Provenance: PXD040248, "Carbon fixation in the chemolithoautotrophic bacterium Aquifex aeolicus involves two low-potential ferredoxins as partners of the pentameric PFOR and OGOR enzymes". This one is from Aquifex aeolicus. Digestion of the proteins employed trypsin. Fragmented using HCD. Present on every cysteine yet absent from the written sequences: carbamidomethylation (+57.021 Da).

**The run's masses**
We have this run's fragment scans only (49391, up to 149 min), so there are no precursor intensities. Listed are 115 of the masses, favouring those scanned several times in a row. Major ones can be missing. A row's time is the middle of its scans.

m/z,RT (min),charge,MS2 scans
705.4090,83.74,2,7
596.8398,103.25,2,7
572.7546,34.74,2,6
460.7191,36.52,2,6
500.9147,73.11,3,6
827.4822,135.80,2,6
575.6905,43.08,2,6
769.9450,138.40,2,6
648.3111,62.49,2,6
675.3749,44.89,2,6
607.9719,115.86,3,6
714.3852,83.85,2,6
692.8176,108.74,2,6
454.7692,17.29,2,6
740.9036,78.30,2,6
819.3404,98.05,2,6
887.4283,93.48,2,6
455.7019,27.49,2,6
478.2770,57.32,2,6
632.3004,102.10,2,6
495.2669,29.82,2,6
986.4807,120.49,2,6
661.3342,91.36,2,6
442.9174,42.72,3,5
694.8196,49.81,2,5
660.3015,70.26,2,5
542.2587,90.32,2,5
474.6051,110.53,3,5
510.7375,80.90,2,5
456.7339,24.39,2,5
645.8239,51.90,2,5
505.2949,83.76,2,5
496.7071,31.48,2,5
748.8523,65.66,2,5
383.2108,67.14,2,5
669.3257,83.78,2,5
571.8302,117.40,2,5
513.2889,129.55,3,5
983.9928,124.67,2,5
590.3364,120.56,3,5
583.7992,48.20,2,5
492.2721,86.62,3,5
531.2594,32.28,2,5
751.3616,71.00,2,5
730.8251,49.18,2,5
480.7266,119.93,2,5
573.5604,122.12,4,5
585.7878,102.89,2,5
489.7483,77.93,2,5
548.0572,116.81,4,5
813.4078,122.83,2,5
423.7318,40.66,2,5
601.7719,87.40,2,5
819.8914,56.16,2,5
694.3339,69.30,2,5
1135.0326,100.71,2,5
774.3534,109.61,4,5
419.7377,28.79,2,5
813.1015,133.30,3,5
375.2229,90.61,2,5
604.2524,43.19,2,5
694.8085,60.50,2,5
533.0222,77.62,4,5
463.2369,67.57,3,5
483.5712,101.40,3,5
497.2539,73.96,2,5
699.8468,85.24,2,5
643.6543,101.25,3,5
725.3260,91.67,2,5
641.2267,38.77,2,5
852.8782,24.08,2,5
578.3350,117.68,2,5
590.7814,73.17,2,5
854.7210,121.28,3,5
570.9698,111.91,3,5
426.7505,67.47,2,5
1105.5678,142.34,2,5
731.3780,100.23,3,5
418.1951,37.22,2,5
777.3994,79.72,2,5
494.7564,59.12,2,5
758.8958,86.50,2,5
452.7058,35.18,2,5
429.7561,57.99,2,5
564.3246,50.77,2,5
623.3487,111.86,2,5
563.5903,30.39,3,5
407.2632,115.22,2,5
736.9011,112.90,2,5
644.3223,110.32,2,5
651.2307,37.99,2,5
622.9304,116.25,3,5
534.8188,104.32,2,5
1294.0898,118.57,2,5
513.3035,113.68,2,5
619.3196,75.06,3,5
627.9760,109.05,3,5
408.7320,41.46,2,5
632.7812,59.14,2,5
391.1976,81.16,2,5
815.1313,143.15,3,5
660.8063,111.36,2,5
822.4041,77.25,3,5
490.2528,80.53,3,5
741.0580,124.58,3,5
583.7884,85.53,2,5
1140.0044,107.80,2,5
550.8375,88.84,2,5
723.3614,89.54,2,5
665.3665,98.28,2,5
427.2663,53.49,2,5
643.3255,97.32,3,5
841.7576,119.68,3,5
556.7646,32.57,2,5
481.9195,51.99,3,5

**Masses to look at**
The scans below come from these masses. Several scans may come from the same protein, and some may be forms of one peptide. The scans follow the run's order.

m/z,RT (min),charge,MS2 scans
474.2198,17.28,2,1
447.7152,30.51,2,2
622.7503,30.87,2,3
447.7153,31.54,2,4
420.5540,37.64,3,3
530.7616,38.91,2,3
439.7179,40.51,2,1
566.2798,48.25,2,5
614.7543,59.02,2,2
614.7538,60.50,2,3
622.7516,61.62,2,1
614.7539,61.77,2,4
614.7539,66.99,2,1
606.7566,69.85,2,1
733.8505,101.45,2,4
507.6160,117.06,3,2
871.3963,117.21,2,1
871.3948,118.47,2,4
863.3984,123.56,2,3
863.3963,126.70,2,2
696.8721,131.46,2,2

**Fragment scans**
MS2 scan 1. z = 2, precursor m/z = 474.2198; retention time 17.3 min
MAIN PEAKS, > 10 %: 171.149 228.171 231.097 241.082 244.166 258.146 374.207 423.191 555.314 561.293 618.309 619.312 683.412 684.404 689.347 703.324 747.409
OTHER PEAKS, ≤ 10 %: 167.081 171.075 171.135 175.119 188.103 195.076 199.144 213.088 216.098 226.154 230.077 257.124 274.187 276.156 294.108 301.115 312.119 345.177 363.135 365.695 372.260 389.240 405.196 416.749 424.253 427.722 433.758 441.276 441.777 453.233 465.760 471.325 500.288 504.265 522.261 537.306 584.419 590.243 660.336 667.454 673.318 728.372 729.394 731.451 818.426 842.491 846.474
Putative peptide: EEAGGDIEK - almost certain, 99%
Fragment annotation: y6 618.31, y7 689.35, a2 231.10, b2-H2O 241.08, y5 561.29, y2-H2O 258.15, y7++ 345.18, y3 389.24, y2 276.16, internal-AGGD 301.12, b3-H2O 312.12, internal-GGD 230.08, y4 504.27

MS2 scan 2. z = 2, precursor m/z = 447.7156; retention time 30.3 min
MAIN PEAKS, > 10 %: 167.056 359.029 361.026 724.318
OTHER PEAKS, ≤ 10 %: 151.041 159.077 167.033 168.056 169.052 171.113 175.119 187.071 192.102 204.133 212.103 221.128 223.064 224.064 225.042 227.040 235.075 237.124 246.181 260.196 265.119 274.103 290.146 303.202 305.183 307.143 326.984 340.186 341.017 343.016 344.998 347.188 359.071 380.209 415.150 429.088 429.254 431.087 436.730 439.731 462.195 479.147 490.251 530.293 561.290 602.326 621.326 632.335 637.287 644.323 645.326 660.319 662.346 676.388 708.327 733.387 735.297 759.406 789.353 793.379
Putative peptide: AVSM[+15.9949]EDVK - more likely than not, 70%
Fragment annotation: y6 724.32, y6-CH4SO 660.32, y2 246.18, b2 171.11, y4 490.25, y5 637.29

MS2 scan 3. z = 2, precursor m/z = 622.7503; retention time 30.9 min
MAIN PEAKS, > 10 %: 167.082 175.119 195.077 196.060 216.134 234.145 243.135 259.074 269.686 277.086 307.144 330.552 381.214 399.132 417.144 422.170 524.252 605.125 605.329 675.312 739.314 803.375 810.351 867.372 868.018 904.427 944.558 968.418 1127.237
Putative peptide: EM[+15.9949]TGAGM[+15.9949]LDCK - almost certain, 99%
Fragment annotation: b2-H2O 259.07, y6 739.31, y2 307.14, y9 968.42, y7 810.35, y8 867.37, y6-CH4SO 675.31, y8-CH4SO 803.38, y3 422.17, y9-CH4SO 904.43, b2 277.09, b4-H2O 417.14

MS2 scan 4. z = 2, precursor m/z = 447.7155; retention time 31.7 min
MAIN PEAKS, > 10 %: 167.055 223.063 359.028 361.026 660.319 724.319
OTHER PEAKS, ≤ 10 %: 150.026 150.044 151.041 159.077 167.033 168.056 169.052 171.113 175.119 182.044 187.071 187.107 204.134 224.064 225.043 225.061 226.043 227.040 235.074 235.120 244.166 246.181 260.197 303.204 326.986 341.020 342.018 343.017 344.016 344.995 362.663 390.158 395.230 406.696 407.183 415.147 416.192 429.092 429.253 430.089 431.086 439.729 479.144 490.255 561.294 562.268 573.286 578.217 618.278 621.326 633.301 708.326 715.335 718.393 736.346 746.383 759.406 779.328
Putative peptide: no reliable match

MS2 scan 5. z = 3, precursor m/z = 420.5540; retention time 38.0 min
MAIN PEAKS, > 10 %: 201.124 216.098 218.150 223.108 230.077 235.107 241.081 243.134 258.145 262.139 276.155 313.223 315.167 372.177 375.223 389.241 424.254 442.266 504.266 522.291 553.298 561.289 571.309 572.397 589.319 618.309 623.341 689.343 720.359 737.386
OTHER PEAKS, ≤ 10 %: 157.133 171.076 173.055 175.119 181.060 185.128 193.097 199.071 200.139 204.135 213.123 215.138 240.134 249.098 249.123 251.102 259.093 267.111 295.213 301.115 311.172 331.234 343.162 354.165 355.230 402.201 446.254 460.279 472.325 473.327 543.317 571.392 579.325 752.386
Against scan 1, the neutral mass is about 312.22 Da heavier. The peaks in common include scan 1's y2, y3, y4, y5, y6 and y7.
Putative peptide: KALEEAGGDIEK - almost certain, 99%
Fragment annotation: y6 618.31, b5 571.31, b4 442.27, y5 561.29, y2-H2O 258.15, y7 689.34, y2 276.16, y3 389.24, b5-H2O 553.30, b4-H2O 424.25, b3 313.22, y4 504.27, internal-LEE 372.18, internal-GGD 230.08, internal-EE-H2O 241.08, internal-LE 243.13, internal-EE 259.09, b4-NH3++ 213.12, a5 543.32, b3-H2O 295.21, b2 200.14, internal-AGGD 301.12, internal-AL-CO 157.13, internal-GGDI 343.16, internal-GD 173.06, internal-LE-CO 215.14, internal-LEE-H2O 354.17, internal-AL 185.13

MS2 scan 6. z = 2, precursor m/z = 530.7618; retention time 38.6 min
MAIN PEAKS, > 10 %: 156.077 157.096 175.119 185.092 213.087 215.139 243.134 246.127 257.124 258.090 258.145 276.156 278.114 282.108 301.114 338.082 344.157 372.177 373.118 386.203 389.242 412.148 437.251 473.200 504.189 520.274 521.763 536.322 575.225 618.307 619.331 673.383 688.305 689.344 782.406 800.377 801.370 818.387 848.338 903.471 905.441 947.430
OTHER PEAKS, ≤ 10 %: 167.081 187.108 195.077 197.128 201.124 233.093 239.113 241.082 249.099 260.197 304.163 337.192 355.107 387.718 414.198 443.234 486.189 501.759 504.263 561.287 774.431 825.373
Relative to scan 1, the neutral mass is about 113.08 Da heavier. Recurring here: scan 1's y2, y3, y4, y5, y6 and y7.
Putative peptide: LEEAGGDIEK - almost certain, 99%
Fragment annotation: a2 215.14, y8 818.39, b2 243.13, y7 689.34, y6 618.31, y9 947.43, y8-H2O 800.38, y2 276.16, internal-AGGD 301.11, y2-H2O 258.15, y3 389.24, b3 372.18, y8-NH3 801.37, y5 561.29, y4 504.26

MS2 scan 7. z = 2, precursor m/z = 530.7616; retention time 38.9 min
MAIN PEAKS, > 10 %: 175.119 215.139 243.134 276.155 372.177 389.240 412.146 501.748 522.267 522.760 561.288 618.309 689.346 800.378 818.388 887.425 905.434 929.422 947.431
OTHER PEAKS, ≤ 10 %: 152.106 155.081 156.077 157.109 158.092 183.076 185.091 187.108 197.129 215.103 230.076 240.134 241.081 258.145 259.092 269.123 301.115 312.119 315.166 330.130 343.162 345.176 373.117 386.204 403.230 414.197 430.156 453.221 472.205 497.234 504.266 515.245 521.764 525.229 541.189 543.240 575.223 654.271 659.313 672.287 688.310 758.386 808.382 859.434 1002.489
Same precursor as scan 6 and at about the same time. Recurring here: that scan's y2, y3, y4, y5, y6, y7, y8 and y9.
Putative peptide: LEEAGGDIEK - almost certain, 99%
Fragment annotation: a2 215.14, y8 818.39, b2 243.13, y7 689.35, y6 618.31, y9 947.43, y8-H2O 800.38, y3 389.24, y2 276.16, y9-H2O 929.42, y5 561.29, b3 372.18, y2-H2O 258.15, internal-AGGD 301.12, internal-GGD 230.08, internal-EE 259.09, internal-EE-H2O 241.08, y4 504.27, b7 672.29, internal-EEA 330.13, internal-GGDI 343.16, y7++ 345.18, internal-EEA-H2O 312.12, b7-H2O 654.27

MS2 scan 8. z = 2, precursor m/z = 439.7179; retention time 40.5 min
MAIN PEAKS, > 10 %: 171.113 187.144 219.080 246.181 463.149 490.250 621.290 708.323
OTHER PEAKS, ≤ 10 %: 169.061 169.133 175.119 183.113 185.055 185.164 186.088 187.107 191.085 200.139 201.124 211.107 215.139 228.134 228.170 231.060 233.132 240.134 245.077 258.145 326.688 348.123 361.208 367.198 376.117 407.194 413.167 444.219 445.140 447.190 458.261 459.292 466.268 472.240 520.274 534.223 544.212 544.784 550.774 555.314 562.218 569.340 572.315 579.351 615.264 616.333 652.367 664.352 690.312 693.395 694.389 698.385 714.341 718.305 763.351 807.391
Putative peptide: AVSMEDVK - almost certain, 99%
Fragment annotation: y6 708.32, y2 246.18, b2 171.11, internal-SMED 463.15, y4 490.25, internal-SM 219.08, y5 621.29, internal-SM-CO 191.09, y3 361.21, internal-ED 245.08, b3 258.15, internal-MED 376.12, internal-SME 348.12, y4-H2O 472.24, y7 807.39, y2-H2O 228.17, y6-H2O 690.31, internal-VS 187.11, b3-H2O 240.13, internal-VSME 447.19

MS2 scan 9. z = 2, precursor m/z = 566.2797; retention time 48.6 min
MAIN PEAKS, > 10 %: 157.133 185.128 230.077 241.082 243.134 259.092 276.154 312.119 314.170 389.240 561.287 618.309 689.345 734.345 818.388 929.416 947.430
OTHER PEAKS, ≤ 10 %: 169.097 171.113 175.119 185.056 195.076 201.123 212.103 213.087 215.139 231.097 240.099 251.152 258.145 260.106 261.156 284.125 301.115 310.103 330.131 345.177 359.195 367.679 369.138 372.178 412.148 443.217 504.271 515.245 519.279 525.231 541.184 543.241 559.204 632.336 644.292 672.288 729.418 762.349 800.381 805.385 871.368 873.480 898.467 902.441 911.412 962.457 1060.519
Relative to scan 6, the neutral mass is about 71.04 Da heavier. Recurring here: scan 6's y2, y3, y4, y5, y6, y7, y8 and y9. Moved by the same mass: scan 6's b2 to 314.17 (b3 here), b3 to 443.22 (b4 here).
Putative peptide: ALEEAGGDIEK - almost certain, 99%
Fragment annotation: a2 157.13, y7 689.35, b2 185.13, y6 618.31, y9 947.43, y8 818.39, y9-H2O 929.42, internal-EE-H2O 241.08, y3 389.24, internal-EE 259.09, b3 314.17, internal-GGD 230.08, y5 561.29, internal-LE 243.13, y2 276.15, internal-EEA-H2O 312.12, y8-H2O 800.38, y2-H2O 258.15, internal-LE-CO 215.14, internal-EE-CO 231.10, b4 443.22, internal-AGGD 301.12, internal-EEA 330.13, y7++ 345.18, y4 504.27, y10 1060.52, internal-LEE 372.18

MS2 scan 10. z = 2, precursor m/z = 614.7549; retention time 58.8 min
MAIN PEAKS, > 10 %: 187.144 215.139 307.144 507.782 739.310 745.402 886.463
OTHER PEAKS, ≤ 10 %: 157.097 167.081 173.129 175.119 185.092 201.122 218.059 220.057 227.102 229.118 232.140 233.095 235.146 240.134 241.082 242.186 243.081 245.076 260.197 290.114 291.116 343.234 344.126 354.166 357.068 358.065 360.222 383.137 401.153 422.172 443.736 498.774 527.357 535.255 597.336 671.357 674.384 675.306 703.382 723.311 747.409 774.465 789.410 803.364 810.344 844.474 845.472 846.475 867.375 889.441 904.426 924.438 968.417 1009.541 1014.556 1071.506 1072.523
Relative to scan 3, the neutral mass is about 15.99 Da lighter. Shared peaks include that scan's y2, y3, y6, y7, y8 and y9.
Putative peptide: EMTGAGM[+15.9949]LDCK - almost certain, 99%
Fragment annotation: y2 307.14, y6 739.31, a2 233.10, y8 867.38, y9 968.42, y9-CH4SO 904.43, y3 422.17, b4-H2O 401.15, y7 810.34, y4 535.26, y2-NH3 290.11, b3-H2O 344.13, b2-H2O 243.08
Probable second peptide in the scan: TLKPSEELVGR/2 at m/z 614.85, with y1 175.12, b2 215.14, y2 232.14, b3 343.23, y7 789.41, y8 886.46, y9 1014.56

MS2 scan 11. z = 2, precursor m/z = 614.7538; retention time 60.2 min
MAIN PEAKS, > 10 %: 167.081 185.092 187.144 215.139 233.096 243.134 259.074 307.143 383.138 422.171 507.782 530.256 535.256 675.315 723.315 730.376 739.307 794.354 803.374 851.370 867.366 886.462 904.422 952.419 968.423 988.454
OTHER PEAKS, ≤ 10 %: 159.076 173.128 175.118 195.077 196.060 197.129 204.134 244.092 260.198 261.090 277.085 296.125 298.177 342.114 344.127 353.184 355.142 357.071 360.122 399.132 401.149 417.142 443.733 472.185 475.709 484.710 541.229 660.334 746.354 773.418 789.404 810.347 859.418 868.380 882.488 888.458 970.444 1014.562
The same precursor as scan 10. A modification may sit on another residue here, which would move the fragments between the two sites. Shared peaks include that scan's y2, y3 and y4.
Putative peptide: EM[+15.9949]TGAGMLDCK - more likely than not, 80% / EMTGAGM[+15.9949]LDCK - less likely, 15%
Same sequence; the site is what is uncertain.
Fragment annotation, assuming the first: y2 307.14, y6 723.32, y4 535.26, y3 422.17, y9 952.42, y8 851.37, b2-H2O 259.07, y7 794.35, b4-H2O 417.14, b2 277.09, y10-H2O++ 541.23, b3-H2O 360.12

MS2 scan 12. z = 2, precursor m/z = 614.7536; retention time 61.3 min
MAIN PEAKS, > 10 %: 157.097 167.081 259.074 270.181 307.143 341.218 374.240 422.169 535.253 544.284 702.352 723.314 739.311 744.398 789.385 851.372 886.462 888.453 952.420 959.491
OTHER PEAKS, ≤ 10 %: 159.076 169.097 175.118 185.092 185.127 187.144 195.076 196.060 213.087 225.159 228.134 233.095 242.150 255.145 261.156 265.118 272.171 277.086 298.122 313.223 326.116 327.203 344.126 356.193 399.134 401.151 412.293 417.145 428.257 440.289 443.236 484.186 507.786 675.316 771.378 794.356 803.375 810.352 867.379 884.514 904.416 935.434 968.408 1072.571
Same precursor as scan 10, but 2 min later. A modification may sit on another residue here, which would move the fragments between the two sites. Recurring here: scan 10's y2, y3 and y4.
Putative peptide: EM[+15.9949]TGAGMLDCK - almost certain, 98%
Fragment annotation: y2 307.14, y6 723.31, y3 422.17, y9 952.42, b2-H2O 259.07, y4 535.25, y8 851.37, y7 794.36, b4-H2O 417.15, b2-CH4SO 213.09, b2 277.09
Probable second peptide in the scan: GVLAVSSATGNPR/2 at m/z 614.83, with b2 157.10, y1 175.12, b3 270.18, y2 272.17, b4 341.22, b5 440.29, y4 443.24, y5 544.28, y7 702.35, y8 789.39, y9 888.45, y10 959.49, y11 1072.57

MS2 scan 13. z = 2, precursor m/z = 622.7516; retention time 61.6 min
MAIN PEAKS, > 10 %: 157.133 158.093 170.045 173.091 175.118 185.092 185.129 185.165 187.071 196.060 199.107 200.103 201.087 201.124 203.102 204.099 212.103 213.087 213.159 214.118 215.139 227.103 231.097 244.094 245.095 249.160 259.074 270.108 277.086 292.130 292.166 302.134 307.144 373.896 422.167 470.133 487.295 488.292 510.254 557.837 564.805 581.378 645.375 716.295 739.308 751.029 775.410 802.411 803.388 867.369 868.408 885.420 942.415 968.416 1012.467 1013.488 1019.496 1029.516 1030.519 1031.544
The same precursor as scan 3, but 31 min later. Shared peaks include that scan's b2, y2, y3, y6, y8 and y9.
Putative peptide: EM[+15.9949]TGAGM[+15.9949]LDCK - highly likely, 90%
Fragment annotation: y2 307.14, b2-H2O 259.07, y8 867.37, y9 968.42, y6 739.31, b2-CH4SO 213.09, y3 422.17, b2 277.09

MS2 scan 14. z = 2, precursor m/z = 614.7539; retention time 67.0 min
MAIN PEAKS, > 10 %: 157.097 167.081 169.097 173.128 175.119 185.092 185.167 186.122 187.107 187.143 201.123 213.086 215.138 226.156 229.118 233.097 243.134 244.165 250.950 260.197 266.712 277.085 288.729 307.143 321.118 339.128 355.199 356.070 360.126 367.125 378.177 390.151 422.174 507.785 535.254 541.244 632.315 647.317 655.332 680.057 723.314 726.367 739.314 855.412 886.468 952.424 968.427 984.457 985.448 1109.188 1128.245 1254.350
The same precursor as scan 12, but 6 min later. Recurring here: that scan's b2, y2, y3, y4, y6 and y9.
Putative peptide: EM[+15.9949]TGAGMLDCK - highly likely, 90%
Fragment annotation: y2 307.14, y6 723.31, y9 952.42, y4 535.25, y3 422.17, b2 277.09, b2-CH4SO 213.09, b3-H2O 360.13

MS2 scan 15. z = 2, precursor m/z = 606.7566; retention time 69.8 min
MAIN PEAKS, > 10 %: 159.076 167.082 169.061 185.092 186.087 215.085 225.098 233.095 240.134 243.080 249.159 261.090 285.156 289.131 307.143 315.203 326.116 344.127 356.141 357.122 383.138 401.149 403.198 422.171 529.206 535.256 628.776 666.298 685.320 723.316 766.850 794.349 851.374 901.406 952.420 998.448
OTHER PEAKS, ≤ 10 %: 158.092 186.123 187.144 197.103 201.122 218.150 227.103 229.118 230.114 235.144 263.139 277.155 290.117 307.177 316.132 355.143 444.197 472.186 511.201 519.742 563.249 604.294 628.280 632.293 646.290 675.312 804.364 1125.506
Against scan 12, the neutral mass is about 15.99 Da lighter. Shared peaks include scan 12's y2, y3, y4, y6, y7, y8 and y9. Shifted by that mass: that scan's b2 to 261.09.
Putative peptide: EMTGAGMLDCK - almost certain, 99%
Fragment annotation: y6 723.32, y2 307.14, y9 952.42, y8 851.37, a2 233.10, y3 422.17, y4 535.26, y7 794.35, b4-H2O 401.15, b2 261.09, b3-H2O 344.13, internal-TG 159.08, b6-H2O 529.21, y5 666.30, b2-H2O 243.08, y2-H2O 289.13, b5-H2O 472.19, internal-LD-CO 201.12, y2-NH3 290.12, internal-LD 229.12, internal-TGA 230.11
Probable second peptide in the scan: ANVYLMSHPEEACPAK/3 at m/z 606.28, with b2 186.09, y2 218.15, b3 285.16, y3 315.20, y6 675.31, y8 901.41

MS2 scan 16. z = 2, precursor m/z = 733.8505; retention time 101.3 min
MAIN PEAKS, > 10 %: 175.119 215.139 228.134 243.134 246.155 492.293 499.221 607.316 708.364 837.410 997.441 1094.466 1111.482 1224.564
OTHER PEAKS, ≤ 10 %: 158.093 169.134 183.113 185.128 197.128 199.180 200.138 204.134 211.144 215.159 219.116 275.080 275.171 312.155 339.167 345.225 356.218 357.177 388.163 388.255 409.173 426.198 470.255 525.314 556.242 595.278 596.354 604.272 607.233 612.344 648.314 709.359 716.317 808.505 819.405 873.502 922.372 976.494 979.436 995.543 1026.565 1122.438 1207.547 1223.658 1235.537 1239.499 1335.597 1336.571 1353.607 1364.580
Putative peptide: IELNCETDFVAR - almost certain, 99%
Fragment annotation: b2 243.13, y9 1111.48, a2 215.14, y8 997.44, y10 1224.56, y6 708.36, y7 837.41, y4 492.29, y1 175.12, y5 607.32, y2 246.16, y9-NH3 1094.47, internal-LN 228.13, y8++ 499.22, y3 345.23, y10-NH3 1207.55, y11 1353.61, y7-H2O 819.41, b3 356.22, internal-NC 275.08, y9++ 556.24, y11-NH3 1336.57, b4 470.26, internal-ELN 357.18, y8-H2O 979.44, y1-NH3 158.09, y11-H2O 1335.60, internal-ELN-H2O 339.17, y10-NH3++ 604.27, internal-LNC 388.16, internal-LN-CO 200.14

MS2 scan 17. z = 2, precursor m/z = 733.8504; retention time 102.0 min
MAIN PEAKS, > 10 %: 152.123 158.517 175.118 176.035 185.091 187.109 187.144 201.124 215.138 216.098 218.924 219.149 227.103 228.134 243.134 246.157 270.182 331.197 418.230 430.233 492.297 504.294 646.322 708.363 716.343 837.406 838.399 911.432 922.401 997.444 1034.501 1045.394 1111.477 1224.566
The same precursor as scan 16. Shared peaks include that scan's y1, y2, y4, y6, y7, y8, y9 and y10.
Putative peptide: IELNCETDFVAR - almost certain, 99%
Fragment annotation: b2 243.13, y1 175.12, a2 215.14, y8 997.44, y7 837.41, y9 1111.48, y10 1224.57, y6 708.36, internal-LN 228.13, y4 492.30, y2 246.16

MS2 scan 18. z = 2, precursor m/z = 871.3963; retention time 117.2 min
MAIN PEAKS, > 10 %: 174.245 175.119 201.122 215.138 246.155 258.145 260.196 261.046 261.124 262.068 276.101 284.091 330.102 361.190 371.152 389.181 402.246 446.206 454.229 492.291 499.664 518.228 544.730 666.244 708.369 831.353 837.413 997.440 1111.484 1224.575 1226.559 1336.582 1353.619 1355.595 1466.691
Against scan 16, this peptide measures about 275.09 Da heavier. Shared peaks include that scan's y2, y4, y6, y7, y8, y9, y10 and y11. Shifted by that mass: scan 16's b2 to 518.23 (b5 here).
Putative peptide: GAM[+15.9949]IELNCETDFVAR - almost certain, 99%
Fragment annotation: y11 1353.62, y9 1111.48, y10 1224.58, b3 276.10, y8 997.44, y12 1466.69, y4 492.29, y1 175.12, y2 246.16, y6 708.37, b5 518.23, y7 837.41, a4 361.19, b5-CH4SO 454.23, y11-NH3 1336.58, b4 389.18, internal-M[+15.9949]I 261.12

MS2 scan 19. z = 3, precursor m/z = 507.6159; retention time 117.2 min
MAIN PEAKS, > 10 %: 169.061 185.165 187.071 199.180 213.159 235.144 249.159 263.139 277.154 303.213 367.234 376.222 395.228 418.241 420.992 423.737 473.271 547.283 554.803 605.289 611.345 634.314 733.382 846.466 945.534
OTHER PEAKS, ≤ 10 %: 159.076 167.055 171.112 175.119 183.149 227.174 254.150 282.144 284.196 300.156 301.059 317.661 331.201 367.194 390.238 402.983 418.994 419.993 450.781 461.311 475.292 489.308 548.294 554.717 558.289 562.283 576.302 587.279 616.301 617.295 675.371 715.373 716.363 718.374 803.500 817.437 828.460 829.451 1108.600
Putative peptide: EGLIYVIVSEDRK - almost certain, 99%
Fragment annotation: y6 733.38, y5 634.31, y7 846.47, internal-YV-CO 235.14, internal-YV 263.14, y9++ 554.80, internal-VI-CO 185.17, y7++ 423.74, internal-IYV 376.22, y8++ 473.27, internal-IY 277.15, y8 945.53, internal-VI 213.16, internal-IY-CO 249.16, y2 303.21, b4-H2O 395.23, b2 187.07, internal-LI-CO 199.18, y4 547.28, y10++ 611.35, y3 418.24, b2-H2O 169.06, y6++ 367.19, b3 300.16, y9 1108.60, b3-H2O 282.14, y5++ 317.66, internal-YVIV 475.29, b5-H2O 558.29, y6-H2O 715.37, internal-LI 227.17, y5-H2O 616.30, internal-LIYV 489.31, y7-H2O 828.46, a2 159.08, internal-LIY 390.24, b6 675.37, b5 576.30, internal-GLI 284.20, y6-NH3 716.36, internal-GL 171.11

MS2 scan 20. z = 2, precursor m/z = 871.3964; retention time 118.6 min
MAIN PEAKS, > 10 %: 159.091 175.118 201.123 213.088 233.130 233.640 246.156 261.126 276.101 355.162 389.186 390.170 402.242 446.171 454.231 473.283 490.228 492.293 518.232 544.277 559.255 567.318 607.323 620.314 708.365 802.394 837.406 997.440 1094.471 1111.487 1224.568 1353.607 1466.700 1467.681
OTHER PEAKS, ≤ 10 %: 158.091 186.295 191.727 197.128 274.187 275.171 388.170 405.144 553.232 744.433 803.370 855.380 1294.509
Same precursor as scan 18. The peaks in common include that scan's y4, y6, y7, y8, y9, y10, y11 and y12.
Putative peptide: GAM[+15.9949]IELNCETDFVAR - almost certain, 99%
Fragment annotation: y9 1111.49, b3 276.10, y10 1224.57, y11 1353.61, y8 997.44, y12 1466.70, y1 175.12, b5 518.23, y4 492.29, y2 246.16, b5-CH4SO 454.23, b4 389.19, y7 837.41, internal-M[+15.9949]IE 390.17, y9-NH3 1094.47, y5 607.32, internal-M[+15.9949]I-CO 233.13, y6 708.37, internal-M[+15.9949]I 261.13, y8-H2O++ 490.23, y1-NH3 158.09

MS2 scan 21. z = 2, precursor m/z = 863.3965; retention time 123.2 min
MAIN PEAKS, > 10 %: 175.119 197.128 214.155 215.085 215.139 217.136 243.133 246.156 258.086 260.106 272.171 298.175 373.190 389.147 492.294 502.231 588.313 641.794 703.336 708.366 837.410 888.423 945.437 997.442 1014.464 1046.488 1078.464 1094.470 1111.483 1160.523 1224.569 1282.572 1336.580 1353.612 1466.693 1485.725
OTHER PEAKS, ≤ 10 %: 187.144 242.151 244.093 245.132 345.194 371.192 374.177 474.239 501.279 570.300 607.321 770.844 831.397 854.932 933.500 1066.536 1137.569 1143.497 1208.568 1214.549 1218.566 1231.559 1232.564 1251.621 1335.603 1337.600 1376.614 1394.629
Relative to scan 18, the neutral mass is about 16.00 Da lighter. Shared peaks include scan 18's y4, y6, y7, y8, y9, y10, y11 and y12. Shifted by that mass: scan 18's b3 to 260.11, b4 to 373.19, b5 to 502.23.
Putative peptide: GAMIELNCETDFVAR - almost certain, 99%
Fragment annotation: y9 1111.48, y11 1353.61, y10 1224.57, b3 260.11, y8 997.44, y4 492.29, y7 837.41, y6 708.37, y2 246.16, y1 175.12, internal-IE 243.13, internal-MI-CO 217.14, y12 1466.69, b5 502.23, y11-NH3 1336.58, b4 373.19, y5 607.32, a4 345.19, y11-H2O 1335.60, internal-MI 245.13, a5 474.24, internal-MIE 374.18
Probable second peptide in the scan: ITTICFDNEVYANTGGQDSGATPR/3 at m/z 863.06, with b2 215.14, y2 272.17, y5 501.28, y6 588.31, y7 703.34, y8 831.40, y9 888.42, y10 945.44, y11 1046.49, y12 1160.52, y13 1231.56, y14 1394.63

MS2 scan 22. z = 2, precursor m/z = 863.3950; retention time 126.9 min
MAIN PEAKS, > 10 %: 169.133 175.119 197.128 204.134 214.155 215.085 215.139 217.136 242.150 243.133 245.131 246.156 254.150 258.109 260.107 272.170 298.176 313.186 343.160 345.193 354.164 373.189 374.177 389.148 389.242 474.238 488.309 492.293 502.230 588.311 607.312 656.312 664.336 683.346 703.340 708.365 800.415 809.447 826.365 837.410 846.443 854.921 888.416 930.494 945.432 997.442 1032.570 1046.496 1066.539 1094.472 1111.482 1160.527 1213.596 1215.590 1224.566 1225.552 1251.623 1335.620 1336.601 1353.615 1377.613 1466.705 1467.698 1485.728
Same precursor as scan 21, but 4 min later. The peaks in common include scan 21's y4, y6, y7, y8, y9, y10, y11 and y12.
Putative peptide: GAMIELNCETDFVAR - highly likely, 90%
Fragment annotation: y9 1111.48, y11 1353.62, b3 260.11, y10 1224.57, y8 997.44, internal-IE-CO 215.14, y4 492.29, y1 175.12, y7 837.41, y6 708.37, internal-IE 243.13, y2 246.16, b5 502.23, y12 13C 1467.70, b4 373.19, internal-MI 245.13, internal-MIE 374.18, a5 474.24, internal-MI-CO 217.14, a4 345.19, y12 1466.71

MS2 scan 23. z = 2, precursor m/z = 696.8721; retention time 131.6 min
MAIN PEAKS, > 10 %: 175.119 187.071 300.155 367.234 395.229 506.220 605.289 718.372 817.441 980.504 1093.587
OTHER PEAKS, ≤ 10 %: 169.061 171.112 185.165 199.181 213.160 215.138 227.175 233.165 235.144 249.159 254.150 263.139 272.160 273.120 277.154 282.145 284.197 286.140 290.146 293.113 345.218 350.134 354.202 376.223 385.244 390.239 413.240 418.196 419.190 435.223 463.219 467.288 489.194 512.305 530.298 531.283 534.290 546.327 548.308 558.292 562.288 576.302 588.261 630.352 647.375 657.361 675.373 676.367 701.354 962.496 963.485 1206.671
Compared with scan 19, this peptide measures about 128.10 Da lighter. Recurring here: scan 19's b2, b3, b5 and b6. Moved by the same mass: scan 19's y2 to 175.12 (y1 here), y3 to 290.15 (y2 here), y4 to 419.19 (y3 here), y5 to 506.22 (y4 here), y6 to 605.29 (y5 here).
Putative peptide: EGLIYVIVSEDR - almost certain, 99%
Fragment annotation: y8 980.50, y6 718.37, y7 817.44, b3 300.16, y5 605.29, b2 187.07, y9 1093.59, y4 506.22, y1 175.12, b4-H2O 395.23, y2 290.15, a4 385.24, a3 272.16, b4 413.24, b3-H2O 282.15, b5-H2O 558.29, internal-IY 277.15, b2-H2O 169.06, y3 419.19, internal-IY-CO 249.16, internal-IYV 376.22, b6 675.37, a5 548.31, b5 576.30, internal-LI-CO 199.18, internal-YV 263.14, internal-YV-CO 235.14, internal-GLI 284.20, b6-H2O 657.36, y5-NH3 588.26, y4-NH3 489.19, a6 647.38, internal-VI-CO 185.17, internal-LI 227.18, y2-NH3 273.12, y8-H2O 962.50, internal-VI 213.16, y8-NH3 963.49, internal-LIY 390.24, y10 1206.67, internal-GL 171.11

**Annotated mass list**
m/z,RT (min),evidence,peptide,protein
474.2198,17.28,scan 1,EEAGGDIEK,tsf
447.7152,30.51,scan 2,AVSM[+15.9949]EDVK (uncertain),"tsf, if the peptide is right"
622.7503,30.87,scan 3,EM[+15.9949]TGAGM[+15.9949]LDCK,tsf
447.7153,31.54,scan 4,unknown,-
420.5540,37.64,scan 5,KALEEAGGDIEK,tsf
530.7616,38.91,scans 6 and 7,LEEAGGDIEK,tsf
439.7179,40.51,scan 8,AVSMEDVK,tsf
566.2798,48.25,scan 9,ALEEAGGDIEK,tsf
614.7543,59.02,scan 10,EMTGAGM[+15.9949]LDCK,tsf
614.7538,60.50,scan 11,EM[+15.9949]TGAGMLDCK (site uncertain),tsf
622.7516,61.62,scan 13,EM[+15.9949]TGAGM[+15.9949]LDCK,tsf
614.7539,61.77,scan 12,EM[+15.9949]TGAGMLDCK,tsf
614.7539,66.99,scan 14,EM[+15.9949]TGAGMLDCK,tsf
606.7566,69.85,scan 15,EMTGAGMLDCK,tsf
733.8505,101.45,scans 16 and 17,IELNCETDFVAR,tsf
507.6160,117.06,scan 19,EGLIYVIVSEDRK,tsf
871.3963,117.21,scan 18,GAM[+15.9949]IELNCETDFVAR,tsf
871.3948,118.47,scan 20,GAM[+15.9949]IELNCETDFVAR,tsf
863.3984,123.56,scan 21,GAMIELNCETDFVAR,tsf
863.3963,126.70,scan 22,GAMIELNCETDFVAR,tsf
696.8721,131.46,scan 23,EGLIYVIVSEDR,tsf

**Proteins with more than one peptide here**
- Scans 1, 3, 5, 6, 7, 8, 9, 10, 11, 12, 13, 14, 15, 16, 17, 18, 19, 20, 21, 22 and 23: 10 peptides of Elongation factor Ts (tsf, O66930). These scans cover residues 4-11, 15-37, 60-72 and 74-88 of its 290 residues. Scan 2 may belong here too.